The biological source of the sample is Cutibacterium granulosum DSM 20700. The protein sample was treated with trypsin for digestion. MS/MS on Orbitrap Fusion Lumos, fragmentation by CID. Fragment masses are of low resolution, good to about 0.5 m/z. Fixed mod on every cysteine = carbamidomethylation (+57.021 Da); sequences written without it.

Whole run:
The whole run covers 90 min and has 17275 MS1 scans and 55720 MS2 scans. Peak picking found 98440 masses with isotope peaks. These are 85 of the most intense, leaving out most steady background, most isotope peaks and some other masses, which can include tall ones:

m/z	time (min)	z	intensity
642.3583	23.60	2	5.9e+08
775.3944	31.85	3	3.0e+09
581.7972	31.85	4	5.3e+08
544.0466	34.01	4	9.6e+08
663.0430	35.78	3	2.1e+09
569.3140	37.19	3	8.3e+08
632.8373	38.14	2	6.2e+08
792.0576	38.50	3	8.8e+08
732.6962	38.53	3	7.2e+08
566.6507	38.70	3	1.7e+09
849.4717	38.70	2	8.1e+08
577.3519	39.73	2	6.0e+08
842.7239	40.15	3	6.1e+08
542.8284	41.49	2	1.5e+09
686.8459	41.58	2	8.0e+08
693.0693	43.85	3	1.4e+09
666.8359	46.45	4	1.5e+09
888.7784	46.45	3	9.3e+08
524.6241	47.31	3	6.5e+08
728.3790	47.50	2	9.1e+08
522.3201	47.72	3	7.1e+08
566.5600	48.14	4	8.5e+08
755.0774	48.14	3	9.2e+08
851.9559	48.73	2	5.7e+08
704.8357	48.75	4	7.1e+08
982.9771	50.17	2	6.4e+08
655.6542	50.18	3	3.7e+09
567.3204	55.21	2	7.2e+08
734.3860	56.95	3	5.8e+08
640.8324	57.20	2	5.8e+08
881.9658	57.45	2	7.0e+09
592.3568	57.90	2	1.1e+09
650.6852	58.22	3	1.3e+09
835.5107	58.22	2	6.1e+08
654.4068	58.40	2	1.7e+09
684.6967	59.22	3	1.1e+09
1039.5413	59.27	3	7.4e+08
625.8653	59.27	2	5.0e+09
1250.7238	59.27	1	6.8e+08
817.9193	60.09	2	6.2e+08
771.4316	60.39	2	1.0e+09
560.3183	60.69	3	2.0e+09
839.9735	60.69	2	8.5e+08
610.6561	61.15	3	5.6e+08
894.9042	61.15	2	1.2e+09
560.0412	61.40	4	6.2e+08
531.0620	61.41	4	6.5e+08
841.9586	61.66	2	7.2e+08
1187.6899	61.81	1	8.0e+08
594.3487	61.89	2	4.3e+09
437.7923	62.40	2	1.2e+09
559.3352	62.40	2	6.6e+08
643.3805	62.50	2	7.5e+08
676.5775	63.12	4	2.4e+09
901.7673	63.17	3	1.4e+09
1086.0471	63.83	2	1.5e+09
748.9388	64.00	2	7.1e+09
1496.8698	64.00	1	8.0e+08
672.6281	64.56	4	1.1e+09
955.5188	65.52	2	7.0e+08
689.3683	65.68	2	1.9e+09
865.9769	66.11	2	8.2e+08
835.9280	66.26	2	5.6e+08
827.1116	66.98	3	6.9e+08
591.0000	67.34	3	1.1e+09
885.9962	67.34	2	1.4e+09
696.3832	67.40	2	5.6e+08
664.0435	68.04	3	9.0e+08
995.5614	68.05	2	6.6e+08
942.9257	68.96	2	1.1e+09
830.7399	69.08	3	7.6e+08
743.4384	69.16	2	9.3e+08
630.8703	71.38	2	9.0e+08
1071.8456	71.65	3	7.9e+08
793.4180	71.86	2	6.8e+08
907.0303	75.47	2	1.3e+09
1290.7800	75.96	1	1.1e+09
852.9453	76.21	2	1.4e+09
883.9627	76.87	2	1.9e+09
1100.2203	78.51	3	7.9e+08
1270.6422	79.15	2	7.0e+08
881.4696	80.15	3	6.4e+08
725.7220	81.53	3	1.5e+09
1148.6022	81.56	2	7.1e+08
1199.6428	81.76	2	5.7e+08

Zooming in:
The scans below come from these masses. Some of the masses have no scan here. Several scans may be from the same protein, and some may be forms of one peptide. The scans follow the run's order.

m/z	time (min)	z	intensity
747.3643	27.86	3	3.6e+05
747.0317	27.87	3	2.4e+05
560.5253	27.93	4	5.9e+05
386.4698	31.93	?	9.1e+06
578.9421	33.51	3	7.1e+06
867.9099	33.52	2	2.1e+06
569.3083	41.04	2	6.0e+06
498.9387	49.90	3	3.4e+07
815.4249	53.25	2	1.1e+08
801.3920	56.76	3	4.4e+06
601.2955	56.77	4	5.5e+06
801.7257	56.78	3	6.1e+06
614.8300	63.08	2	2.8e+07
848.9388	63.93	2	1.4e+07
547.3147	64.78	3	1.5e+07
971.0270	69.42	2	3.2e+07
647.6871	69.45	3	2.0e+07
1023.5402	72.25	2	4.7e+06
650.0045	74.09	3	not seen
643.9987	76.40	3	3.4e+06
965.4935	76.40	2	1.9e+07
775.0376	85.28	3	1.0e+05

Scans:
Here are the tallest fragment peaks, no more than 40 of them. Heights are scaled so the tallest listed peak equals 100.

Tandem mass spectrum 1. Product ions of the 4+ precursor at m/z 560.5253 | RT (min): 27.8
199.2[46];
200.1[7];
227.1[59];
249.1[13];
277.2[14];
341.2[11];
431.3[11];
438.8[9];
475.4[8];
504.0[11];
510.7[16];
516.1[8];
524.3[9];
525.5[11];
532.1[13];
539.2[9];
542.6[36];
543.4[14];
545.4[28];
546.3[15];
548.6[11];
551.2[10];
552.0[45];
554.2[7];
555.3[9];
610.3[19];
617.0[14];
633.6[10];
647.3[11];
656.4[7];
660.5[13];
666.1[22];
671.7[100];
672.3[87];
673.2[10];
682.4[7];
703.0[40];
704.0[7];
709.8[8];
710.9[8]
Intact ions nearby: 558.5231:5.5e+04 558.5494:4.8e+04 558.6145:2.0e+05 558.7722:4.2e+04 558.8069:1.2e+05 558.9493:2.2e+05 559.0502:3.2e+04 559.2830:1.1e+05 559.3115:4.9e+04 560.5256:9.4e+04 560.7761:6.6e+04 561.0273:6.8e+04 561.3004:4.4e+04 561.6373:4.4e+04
Rank 1: LINAVHNEETIETYHNEGR (prob. 90%)
Source protein: Argininosuccinate synthase (argG, A0A9X5LSI5)
Matched peaks: 475.4 [y4]; 438.8 [y7++]; 671.7 [y17+++]; 227.1 [b2]; 341.2 [b3]; 510.7 [b9++]; 682.4 [b12++]; 199.2 [a2]; 610.3 [y10++ or y15+++]

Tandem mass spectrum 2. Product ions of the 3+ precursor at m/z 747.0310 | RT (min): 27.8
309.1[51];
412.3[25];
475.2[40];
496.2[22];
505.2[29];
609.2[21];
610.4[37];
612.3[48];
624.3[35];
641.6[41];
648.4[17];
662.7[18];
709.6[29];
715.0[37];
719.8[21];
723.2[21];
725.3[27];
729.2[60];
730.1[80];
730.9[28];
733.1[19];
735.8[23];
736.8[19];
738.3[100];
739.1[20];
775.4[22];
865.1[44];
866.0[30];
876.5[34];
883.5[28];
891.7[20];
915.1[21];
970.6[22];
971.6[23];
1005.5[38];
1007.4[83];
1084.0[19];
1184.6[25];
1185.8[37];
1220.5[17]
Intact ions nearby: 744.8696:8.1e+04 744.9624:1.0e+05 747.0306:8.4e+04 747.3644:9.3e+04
Rank 1: LINAVHNEETIETYHNEGR (prob. 99%)
Source protein: Argininosuccinate synthase (argG, A0A9X5LSI5)
Matched peaks: 475.2 [y4]; 612.3 [y5]; 775.4 [y6]; 876.5 [y7]; 1005.5 [y8]; 610.4 [y10++]; 865.1 [y14++]; 1007.4 [y17++]; 709.6 [y18+++]; 412.3 [b4]; 648.4 [b6]; 733.1 [b13++]

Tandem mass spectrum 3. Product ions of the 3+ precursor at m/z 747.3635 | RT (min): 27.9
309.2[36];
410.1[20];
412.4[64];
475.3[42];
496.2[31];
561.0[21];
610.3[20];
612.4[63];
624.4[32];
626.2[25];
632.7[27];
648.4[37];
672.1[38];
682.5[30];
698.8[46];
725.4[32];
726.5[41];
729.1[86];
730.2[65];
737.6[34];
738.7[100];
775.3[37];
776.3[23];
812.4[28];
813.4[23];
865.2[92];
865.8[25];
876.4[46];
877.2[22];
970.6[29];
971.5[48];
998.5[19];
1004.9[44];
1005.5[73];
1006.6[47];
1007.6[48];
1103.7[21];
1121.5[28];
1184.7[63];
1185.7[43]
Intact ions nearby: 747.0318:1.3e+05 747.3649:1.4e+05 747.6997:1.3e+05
Rank 1: LINAVHNEETIETYHNEGR selected as M+1 (prob. 98%)
Source protein: Argininosuccinate synthase (argG, A0A9X5LSI5)
Matched peaks: 475.3 [y4]; 612.4 [y5]; 775.3 [y6]; 876.4 [y7]; 1005.5 [y8]; 865.2 [y14++]; 412.4 [b4]; 648.4 [b6]; 1121.5 [b10]; 682.5 [b12++]; 1004.9 [b17++]; 1103.7 [b10-H2O]; 610.3 [y10++ or y15+++]; 776.3 [y6 isotope]; 877.2 [y7 isotope]; 1006.6 [y8 isotope]

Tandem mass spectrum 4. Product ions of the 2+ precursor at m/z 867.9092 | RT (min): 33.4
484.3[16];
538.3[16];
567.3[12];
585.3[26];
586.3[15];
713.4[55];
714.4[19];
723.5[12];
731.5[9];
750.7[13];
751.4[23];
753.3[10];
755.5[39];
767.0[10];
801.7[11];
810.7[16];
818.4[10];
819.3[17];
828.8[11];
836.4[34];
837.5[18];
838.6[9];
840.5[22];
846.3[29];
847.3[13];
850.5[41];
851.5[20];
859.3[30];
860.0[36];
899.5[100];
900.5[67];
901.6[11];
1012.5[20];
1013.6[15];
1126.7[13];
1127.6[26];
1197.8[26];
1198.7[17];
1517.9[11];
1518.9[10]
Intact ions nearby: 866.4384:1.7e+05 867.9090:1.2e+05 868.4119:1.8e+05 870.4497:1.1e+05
Rank 1: AYSTDANIWGATHEAK (prob. 99%)
Source protein: Argininosuccinate synthase (argG, A0A9X5LSI5)
Matched peaks: 484.3 [y4]; 585.3 [y5]; 713.4 [y7]; 899.5 [y8]; 1012.5 [y9]; 1126.7 [y10]; 538.3 [b5]; 836.4 [b8]; 567.3 [y5-H2O]; 818.4 [b8-H2O]; 819.3 [b8-NH3]; 859.3 [precursor-H2O++]; 714.4 [y7 isotope]; 837.5 [b8 isotope]; 900.5 [y8 isotope]; 1013.6 [y9 isotope]

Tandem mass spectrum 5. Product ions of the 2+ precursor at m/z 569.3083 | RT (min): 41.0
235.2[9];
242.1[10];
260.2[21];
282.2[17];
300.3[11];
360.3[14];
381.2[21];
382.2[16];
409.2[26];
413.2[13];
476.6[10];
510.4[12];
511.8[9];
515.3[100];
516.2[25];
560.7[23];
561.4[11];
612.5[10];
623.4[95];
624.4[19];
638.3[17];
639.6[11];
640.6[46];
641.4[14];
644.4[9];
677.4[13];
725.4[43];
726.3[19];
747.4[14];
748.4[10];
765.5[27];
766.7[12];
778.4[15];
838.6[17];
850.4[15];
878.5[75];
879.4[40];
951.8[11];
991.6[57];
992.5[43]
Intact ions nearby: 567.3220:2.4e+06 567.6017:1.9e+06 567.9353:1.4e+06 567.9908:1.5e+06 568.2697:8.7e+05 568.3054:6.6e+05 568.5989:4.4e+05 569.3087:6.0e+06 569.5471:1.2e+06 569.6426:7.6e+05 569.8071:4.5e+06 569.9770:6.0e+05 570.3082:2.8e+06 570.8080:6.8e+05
Rank 1: RGWDYSILK (prob. 75%)
Source protein: Argininosuccinate synthase (argG, A0A9X5LSI5), if the peptide is right
Matched peaks: 260.2 [y2]; 623.4 [y5]; 515.3 [b4]; 765.5 [b6]; 878.5 [b7]; 991.6 [b8]; 747.4 [b6-H2O]; 850.4 [a7]; 516.2 [b4 isotope]; 624.4 [y5 isotope]; 766.7 [b6 isotope]; 879.4 [b7 isotope]; 992.5 [b8 isotope]

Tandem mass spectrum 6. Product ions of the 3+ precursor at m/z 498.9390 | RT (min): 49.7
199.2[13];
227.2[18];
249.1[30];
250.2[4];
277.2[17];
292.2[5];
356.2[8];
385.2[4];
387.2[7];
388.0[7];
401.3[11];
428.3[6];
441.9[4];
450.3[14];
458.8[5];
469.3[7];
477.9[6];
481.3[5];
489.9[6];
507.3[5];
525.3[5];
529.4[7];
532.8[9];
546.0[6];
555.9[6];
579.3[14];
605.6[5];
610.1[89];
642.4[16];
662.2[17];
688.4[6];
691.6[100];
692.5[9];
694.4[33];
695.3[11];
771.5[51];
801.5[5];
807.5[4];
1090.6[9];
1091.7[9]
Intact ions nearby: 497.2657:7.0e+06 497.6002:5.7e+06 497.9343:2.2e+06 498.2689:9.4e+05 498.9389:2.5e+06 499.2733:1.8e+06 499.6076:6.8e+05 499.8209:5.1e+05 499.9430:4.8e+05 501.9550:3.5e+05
Rank 1: IYKPWLDEGFVK (prob. 99%)
Source protein: Argininosuccinate synthase (argG, A0A9X5LSI5)
Matched peaks: 450.3 [y4]; 579.3 [y5]; 694.4 [y6]; 807.5 [y7]; 1090.6 [y9]; 546.0 [y9++]; 610.1 [y10++]; 691.6 [y11++]; 277.2 [b2]; 688.4 [b5]; 801.5 [b6]; 401.3 [b6++]; 458.8 [b7++]; 387.2 [b3-H2O]; 249.1 [a2]; 695.3 [y6 isotope]

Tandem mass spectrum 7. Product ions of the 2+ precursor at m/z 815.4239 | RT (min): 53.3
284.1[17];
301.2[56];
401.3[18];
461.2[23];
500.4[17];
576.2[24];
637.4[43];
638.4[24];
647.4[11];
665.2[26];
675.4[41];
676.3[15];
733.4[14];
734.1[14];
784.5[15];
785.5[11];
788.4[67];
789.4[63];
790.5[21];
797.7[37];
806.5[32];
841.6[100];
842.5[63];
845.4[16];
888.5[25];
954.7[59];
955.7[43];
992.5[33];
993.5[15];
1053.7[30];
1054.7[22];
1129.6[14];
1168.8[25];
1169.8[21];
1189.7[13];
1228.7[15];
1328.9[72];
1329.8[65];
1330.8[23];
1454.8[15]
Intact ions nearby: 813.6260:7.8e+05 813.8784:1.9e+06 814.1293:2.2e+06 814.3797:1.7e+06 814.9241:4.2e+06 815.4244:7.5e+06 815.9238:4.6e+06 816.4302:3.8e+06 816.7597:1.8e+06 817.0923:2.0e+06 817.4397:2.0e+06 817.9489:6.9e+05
Rank 1: YHCDVLGFHVLLR selected as M+1 (prob. 90%)
Source protein: Methylmalonyl-CoA epimerase (H641_01898, U1FEA6)
Matched peaks: 401.3 [y3]; 500.4 [y4]; 637.4 [y5]; 784.5 [y6]; 841.6 [y7]; 954.7 [y8]; 1053.7 [y9]; 1168.8 [y10]; 1328.9 [y11]; 665.2 [y11++]; 733.4 [y12++]; 301.2 [b2]; 461.2 [b3]; 675.4 [b5]; 788.4 [b6]; 845.4 [b7]; 992.5 [b8]; 1129.6 [b9]; 1228.7 [b10]; 1454.8 [b12]; 647.4 [a5]; 576.2 [b4 or y10-H2O++]; 638.4 [y5 isotope]; 676.3 [b5 isotope]; 842.5 [y7 isotope]; 955.7 [y8 isotope]; 993.5 [b8 isotope]; 1054.7 [y9 isotope]; 1169.8 [y10 isotope]; 1329.8 [y11 isotope]

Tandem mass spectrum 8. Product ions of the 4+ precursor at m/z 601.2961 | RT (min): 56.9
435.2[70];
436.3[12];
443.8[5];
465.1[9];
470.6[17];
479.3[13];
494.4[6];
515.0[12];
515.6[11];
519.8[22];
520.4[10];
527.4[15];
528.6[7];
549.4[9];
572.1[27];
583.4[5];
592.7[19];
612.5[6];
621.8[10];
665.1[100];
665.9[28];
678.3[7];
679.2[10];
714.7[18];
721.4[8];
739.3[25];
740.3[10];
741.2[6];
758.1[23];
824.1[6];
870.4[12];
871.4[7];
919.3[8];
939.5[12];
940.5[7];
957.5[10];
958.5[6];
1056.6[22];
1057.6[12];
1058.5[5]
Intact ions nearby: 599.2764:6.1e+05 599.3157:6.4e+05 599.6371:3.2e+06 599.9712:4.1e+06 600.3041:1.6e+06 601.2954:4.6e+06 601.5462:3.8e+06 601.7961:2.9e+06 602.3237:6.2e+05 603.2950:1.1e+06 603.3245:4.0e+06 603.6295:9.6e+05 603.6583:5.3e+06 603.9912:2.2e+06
Rank 1: EIGGRDEMSVWLTEHNLPYR (prob. 99%)
Source protein: Argininosuccinate synthase (argG, A0A9X5LSI5)
Matched peaks: 435.2 [y3]; 572.1 [y9++]; 665.1 [y10++]; 443.8 [y10+++]; 714.7 [y11++]; 758.1 [y12++]; 549.4 [y13+++]; 592.7 [y14+++]; 739.3 [b7-H2O]; 870.4 [b8-H2O]; 957.5 [b9-H2O]; 621.8 [b11-H2O++]; 678.3 [b12-H2O++]; 436.3 [y3 isotope]; 740.3 [b7-H2O isotope]; 958.5 [b9-H2O isotope]

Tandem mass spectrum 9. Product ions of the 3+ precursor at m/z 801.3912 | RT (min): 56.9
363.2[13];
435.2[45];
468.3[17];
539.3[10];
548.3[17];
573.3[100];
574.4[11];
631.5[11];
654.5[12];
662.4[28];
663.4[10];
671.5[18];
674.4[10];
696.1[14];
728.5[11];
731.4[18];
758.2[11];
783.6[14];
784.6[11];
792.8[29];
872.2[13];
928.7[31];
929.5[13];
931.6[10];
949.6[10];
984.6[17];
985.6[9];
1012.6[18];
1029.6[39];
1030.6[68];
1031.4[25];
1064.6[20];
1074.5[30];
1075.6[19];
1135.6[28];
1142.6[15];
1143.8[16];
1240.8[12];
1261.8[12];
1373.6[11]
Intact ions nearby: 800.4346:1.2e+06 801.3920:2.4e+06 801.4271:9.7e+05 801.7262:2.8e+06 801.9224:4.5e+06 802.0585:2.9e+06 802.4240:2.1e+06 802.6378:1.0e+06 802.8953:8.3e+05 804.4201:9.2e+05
Rank 1: EIGGRDEMSVWLTEHNLPYR (prob. 90%)
Source protein: Argininosuccinate synthase (argG, A0A9X5LSI5)
Matched peaks: 435.2 [y3]; 548.3 [y4]; 662.4 [y5]; 1029.6 [y8]; 1142.6 [y9]; 758.2 [y12++]; 1074.5 [b10]; 1373.6 [b12]; 984.6 [b17++]; 1012.6 [y8-NH3]; 663.4 [y5 isotope]; 1075.6 [b10 isotope]

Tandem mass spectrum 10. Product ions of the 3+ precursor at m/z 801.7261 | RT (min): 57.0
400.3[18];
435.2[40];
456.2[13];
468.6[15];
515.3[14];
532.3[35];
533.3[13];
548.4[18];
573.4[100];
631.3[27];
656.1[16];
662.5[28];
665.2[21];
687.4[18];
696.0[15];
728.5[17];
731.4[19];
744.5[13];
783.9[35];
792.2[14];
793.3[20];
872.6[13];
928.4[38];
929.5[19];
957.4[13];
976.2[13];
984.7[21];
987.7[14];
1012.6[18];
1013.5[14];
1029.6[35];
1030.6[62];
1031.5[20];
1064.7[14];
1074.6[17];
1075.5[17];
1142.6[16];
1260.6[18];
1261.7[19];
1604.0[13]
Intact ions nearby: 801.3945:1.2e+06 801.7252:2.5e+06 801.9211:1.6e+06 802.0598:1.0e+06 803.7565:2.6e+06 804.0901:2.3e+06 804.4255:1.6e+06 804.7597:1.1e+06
Rank 1: EIGGRDEMSVWLTEHNLPYR selected as M+1 (prob. 90%)
Source protein: Argininosuccinate synthase (argG, A0A9X5LSI5)
Matched peaks: 435.2 [y3]; 548.4 [y4]; 662.5 [y5]; 400.3 [y6++]; 928.4 [y7]; 1029.6 [y8]; 515.3 [y8++]; 1142.6 [y9]; 665.2 [y10++]; 1074.6 [b10]; 1260.6 [b11]; 687.4 [b12++]; 984.7 [b17++]; 656.1 [y10-H2O++]; 957.4 [b9-H2O]; 793.3 [b14-H2O++]; 929.5 [y7 isotope]

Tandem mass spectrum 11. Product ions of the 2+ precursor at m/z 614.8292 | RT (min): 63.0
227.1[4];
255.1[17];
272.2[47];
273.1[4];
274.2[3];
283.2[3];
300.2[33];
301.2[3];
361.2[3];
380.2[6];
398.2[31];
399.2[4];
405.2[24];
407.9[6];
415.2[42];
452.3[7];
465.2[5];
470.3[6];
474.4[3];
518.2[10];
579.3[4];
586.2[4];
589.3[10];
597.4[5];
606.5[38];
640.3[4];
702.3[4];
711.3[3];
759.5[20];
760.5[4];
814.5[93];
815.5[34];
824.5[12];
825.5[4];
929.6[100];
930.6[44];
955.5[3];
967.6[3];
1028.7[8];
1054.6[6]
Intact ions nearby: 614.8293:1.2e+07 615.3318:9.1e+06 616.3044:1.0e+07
Rank 1: WLDPQALMVR (prob. 99%)
Source protein: Argininosuccinate synthase (argG, A0A9X5LSI5)
Matched peaks: 405.2 [y3]; 518.2 [y4]; 589.3 [y5]; 814.5 [y7]; 407.9 [y7++]; 929.6 [y8]; 465.2 [y8++]; 300.2 [b2]; 415.2 [b3]; 640.3 [b5]; 711.3 [b6]; 824.5 [b7]; 955.5 [b8]; 1054.6 [b9]; 272.2 [a2]; 815.5 [y7 isotope]; 825.5 [b7 isotope]; 930.6 [y8 isotope]

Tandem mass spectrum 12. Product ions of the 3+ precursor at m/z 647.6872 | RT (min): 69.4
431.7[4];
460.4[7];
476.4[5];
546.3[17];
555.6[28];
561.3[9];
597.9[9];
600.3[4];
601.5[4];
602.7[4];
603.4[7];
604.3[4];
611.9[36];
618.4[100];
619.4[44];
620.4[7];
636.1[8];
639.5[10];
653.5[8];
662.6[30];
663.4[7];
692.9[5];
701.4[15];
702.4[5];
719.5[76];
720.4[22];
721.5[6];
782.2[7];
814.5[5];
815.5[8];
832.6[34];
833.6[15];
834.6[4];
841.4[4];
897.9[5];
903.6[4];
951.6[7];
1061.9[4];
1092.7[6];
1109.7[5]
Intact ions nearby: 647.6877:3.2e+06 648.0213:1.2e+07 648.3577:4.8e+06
Rank 1: ESLQHWVASAITGTVTLK (prob. 99%)
Source protein: Argininosuccinate synthase (argG, A0A9X5LSI5)
Matched peaks: 460.4 [y4]; 618.4 [y6]; 719.5 [y7]; 832.6 [y8]; 903.6 [y9]; 1061.9 [y11]; 951.6 [b8]; 476.4 [b8++]; 1109.7 [b10]; 555.6 [b10++]; 611.9 [b11++]; 662.6 [b12++]; 841.4 [b16++]; 701.4 [y7-H2O]; 815.5 [y8-NH3]; 546.3 [b10-H2O++]; 653.5 [b12-H2O++]; 619.4 [y6 isotope]; 702.4 [y7-H2O isotope]; 720.4 [y7 isotope]; 833.6 [y8 isotope]

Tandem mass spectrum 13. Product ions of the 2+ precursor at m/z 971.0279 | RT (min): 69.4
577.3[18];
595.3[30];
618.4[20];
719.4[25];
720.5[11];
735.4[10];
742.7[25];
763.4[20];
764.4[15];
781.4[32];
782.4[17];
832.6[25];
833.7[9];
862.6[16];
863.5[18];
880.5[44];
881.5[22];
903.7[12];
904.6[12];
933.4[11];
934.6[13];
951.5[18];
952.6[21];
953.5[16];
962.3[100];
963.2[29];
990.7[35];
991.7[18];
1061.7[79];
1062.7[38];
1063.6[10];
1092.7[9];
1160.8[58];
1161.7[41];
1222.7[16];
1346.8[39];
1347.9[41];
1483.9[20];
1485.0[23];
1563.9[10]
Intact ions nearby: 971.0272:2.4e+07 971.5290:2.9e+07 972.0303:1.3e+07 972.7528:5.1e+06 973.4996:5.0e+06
Same neutral mass as scan 12, in a different charge state and at about the same time. Shared peaks include scan 12's b8, y6, y7, y8, y9 and y11.
Rank 1: ESLQHWVASAITGTVTLK (prob. 99%)
Source protein: Argininosuccinate synthase (argG, A0A9X5LSI5)
Matched peaks: 618.4 [y6]; 719.4 [y7]; 832.6 [y8]; 903.7 [y9]; 990.7 [y10]; 1061.7 [y11]; 1160.8 [y12]; 1346.8 [y13]; 1483.9 [y14]; 742.7 [y14++]; 595.3 [b5]; 781.4 [b6]; 880.5 [b7]; 951.5 [b8]; 1222.7 [b11]; 577.3 [b5-H2O]; 763.4 [b6-H2O]; 862.6 [b7-H2O]; 863.5 [b7-NH3]; 933.4 [b8-H2O]; 934.6 [b8-NH3]; 1092.7 [b10-NH3]; 1563.9 [b15-NH3]; 962.3 [precursor-H2O++]; 720.5 [y7 isotope]; 782.4 [b6 isotope]; 833.7 [y8 isotope]; 881.5 [b7 isotope]; 991.7 [y10 isotope]; 1062.7 [y11 isotope]; 1161.7 [y12 isotope]; 1485.0 [y14 isotope]

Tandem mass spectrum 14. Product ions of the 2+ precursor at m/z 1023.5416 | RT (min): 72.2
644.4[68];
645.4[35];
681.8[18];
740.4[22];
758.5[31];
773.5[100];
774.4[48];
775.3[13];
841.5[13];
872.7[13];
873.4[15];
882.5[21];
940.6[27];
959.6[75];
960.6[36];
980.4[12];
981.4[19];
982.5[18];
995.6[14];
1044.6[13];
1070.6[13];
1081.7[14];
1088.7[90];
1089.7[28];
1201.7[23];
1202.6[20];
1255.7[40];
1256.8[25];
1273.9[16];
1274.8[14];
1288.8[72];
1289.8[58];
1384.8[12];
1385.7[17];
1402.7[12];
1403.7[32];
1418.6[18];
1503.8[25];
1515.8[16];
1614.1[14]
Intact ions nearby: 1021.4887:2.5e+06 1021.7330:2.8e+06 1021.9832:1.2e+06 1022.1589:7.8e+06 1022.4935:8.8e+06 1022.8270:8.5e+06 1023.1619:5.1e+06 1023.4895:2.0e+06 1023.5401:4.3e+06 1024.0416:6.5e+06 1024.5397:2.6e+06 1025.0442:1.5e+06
Rank 1: TLESLDVSIESVEPIMGVK (prob. 90%)
Source protein: Argininosuccinate synthase (argG, A0A9X5LSI5)
Matched peaks: 644.4 [y6]; 773.5 [y7]; 872.7 [y8]; 959.6 [y9]; 1088.7 [y10]; 1201.7 [y11]; 1288.8 [y12]; 758.5 [b7]; 1402.7 [b13]; 1070.6 [y10-H2O]; 740.4 [b7-H2O]; 940.6 [b9-H2O]; 1255.7 [b12-H2O]; 1384.8 [b13-H2O]; 645.4 [y6 isotope]; 774.4 [y7 isotope]; 960.6 [y9 isotope]; 1089.7 [y10 isotope]; 1202.6 [y11 isotope]; 1256.8 [b12-H2O isotope]; 1289.8 [y12 isotope]

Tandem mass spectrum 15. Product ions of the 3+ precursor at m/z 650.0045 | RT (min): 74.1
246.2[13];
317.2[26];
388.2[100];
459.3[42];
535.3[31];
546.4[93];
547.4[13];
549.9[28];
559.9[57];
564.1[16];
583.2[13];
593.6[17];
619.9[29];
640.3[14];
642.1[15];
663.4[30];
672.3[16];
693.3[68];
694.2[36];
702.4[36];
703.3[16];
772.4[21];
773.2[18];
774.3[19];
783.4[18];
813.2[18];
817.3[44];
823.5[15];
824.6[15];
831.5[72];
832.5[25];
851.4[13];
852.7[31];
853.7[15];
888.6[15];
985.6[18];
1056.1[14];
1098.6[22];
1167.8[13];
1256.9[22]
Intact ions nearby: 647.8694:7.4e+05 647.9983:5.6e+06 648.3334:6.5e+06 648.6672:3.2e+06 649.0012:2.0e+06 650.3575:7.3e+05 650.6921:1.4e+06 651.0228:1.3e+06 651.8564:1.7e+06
Rank 1: AALVEEGLSALACGAFNVR (prob. 90%)
Source protein: Argininosuccinate synthase (argG, A0A9X5LSI5)
Matched peaks: 388.2 [y3]; 535.3 [y4]; 663.4 [y6]; 823.5 [y7]; 583.2 [y11++]; 640.3 [y12++]; 783.4 [b8]; 672.3 [b14++]

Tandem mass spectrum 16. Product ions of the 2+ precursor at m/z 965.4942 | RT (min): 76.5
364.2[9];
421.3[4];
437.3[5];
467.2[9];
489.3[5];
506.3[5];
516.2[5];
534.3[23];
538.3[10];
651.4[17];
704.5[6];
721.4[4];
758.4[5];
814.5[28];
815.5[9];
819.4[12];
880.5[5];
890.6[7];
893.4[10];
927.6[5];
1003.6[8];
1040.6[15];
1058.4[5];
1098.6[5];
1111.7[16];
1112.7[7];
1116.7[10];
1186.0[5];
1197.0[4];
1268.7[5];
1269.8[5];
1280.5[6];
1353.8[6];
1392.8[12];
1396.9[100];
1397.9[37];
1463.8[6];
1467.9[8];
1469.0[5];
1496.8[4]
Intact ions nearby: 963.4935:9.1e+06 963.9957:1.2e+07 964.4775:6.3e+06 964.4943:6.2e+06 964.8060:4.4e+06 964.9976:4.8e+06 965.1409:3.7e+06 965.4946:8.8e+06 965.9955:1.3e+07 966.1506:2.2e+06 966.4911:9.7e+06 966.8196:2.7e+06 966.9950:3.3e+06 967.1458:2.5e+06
Rank 1: GIYEAPGMALLYIAYER (prob. 99%)
Source protein: Argininosuccinate synthase (argG, A0A9X5LSI5)
Matched peaks: 467.2 [y3]; 538.3 [y4]; 651.4 [y5]; 814.5 [y6]; 927.6 [y7]; 1040.6 [y8]; 1111.7 [y9]; 1396.9 [y12]; 1467.9 [y13]; 880.5 [y15++]; 534.3 [b5]; 819.4 [b8]; 890.6 [b9]; 1003.6 [b10]; 1116.7 [b11]; 1392.8 [b13]; 1463.8 [b14]; 516.2 [b5-H2O]; 1098.6 [b11-H2O]; 506.3 [a5]; 815.5 [y6 isotope]; 1112.7 [y9 isotope]; 1397.9 [y12 isotope]; 1469.0 [y13 isotope]

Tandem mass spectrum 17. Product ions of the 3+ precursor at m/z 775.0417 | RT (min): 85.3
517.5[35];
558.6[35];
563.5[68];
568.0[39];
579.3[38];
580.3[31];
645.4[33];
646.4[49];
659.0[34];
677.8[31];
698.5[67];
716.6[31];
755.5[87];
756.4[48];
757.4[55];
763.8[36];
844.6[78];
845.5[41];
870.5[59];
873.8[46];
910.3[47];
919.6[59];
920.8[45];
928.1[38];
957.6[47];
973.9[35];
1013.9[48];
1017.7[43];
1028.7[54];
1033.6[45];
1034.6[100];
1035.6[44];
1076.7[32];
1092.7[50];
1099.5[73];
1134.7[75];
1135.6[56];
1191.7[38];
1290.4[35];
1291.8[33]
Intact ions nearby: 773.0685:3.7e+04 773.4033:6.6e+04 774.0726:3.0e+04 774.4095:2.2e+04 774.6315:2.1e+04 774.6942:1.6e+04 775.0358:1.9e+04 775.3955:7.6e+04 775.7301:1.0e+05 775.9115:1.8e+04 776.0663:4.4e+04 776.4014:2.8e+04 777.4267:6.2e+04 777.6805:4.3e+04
Rank 1: no reliable match

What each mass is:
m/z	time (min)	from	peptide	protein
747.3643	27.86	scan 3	LINAVHNEETIETYHNEGR selected as M+1	argG
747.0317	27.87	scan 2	LINAVHNEETIETYHNEGR	argG
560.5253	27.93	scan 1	LINAVHNEETIETYHNEGR	argG
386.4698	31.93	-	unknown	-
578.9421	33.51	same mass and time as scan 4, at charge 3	AYSTDANIWGATHEAK	argG
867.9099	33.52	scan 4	AYSTDANIWGATHEAK	argG
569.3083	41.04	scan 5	RGWDYSILK (uncertain)	argG, if the peptide is right
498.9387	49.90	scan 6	IYKPWLDEGFVK	argG
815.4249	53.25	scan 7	YHCDVLGFHVLLR selected as M+1	Methylmalonyl-CoA epimerase (U1FEA6)
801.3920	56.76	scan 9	EIGGRDEMSVWLTEHNLPYR	argG
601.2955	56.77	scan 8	EIGGRDEMSVWLTEHNLPYR	argG
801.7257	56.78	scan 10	EIGGRDEMSVWLTEHNLPYR selected as M+1	argG
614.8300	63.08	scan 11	WLDPQALMVR	argG
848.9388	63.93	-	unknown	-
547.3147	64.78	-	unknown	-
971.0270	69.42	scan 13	ESLQHWVASAITGTVTLK	argG
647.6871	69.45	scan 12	ESLQHWVASAITGTVTLK	argG
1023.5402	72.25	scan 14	TLESLDVSIESVEPIMGVK	argG
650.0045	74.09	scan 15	AALVEEGLSALACGAFNVR	argG
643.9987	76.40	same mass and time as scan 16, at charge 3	GIYEAPGMALLYIAYER	argG
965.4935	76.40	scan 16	GIYEAPGMALLYIAYER	argG
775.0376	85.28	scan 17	unknown	-

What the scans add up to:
- Scans 1, 2, 3, 4, 6, 8, 9, 10, 11, 12, 13, 14, 15 and 16: 9 peptides of Argininosuccinate synthase (argG, A0A9X5LSI5). These scans cover residues 75-93, 153-184, 190-224, 290-325 and 336-363 of its 471 residues. Scan 5 may belong here too.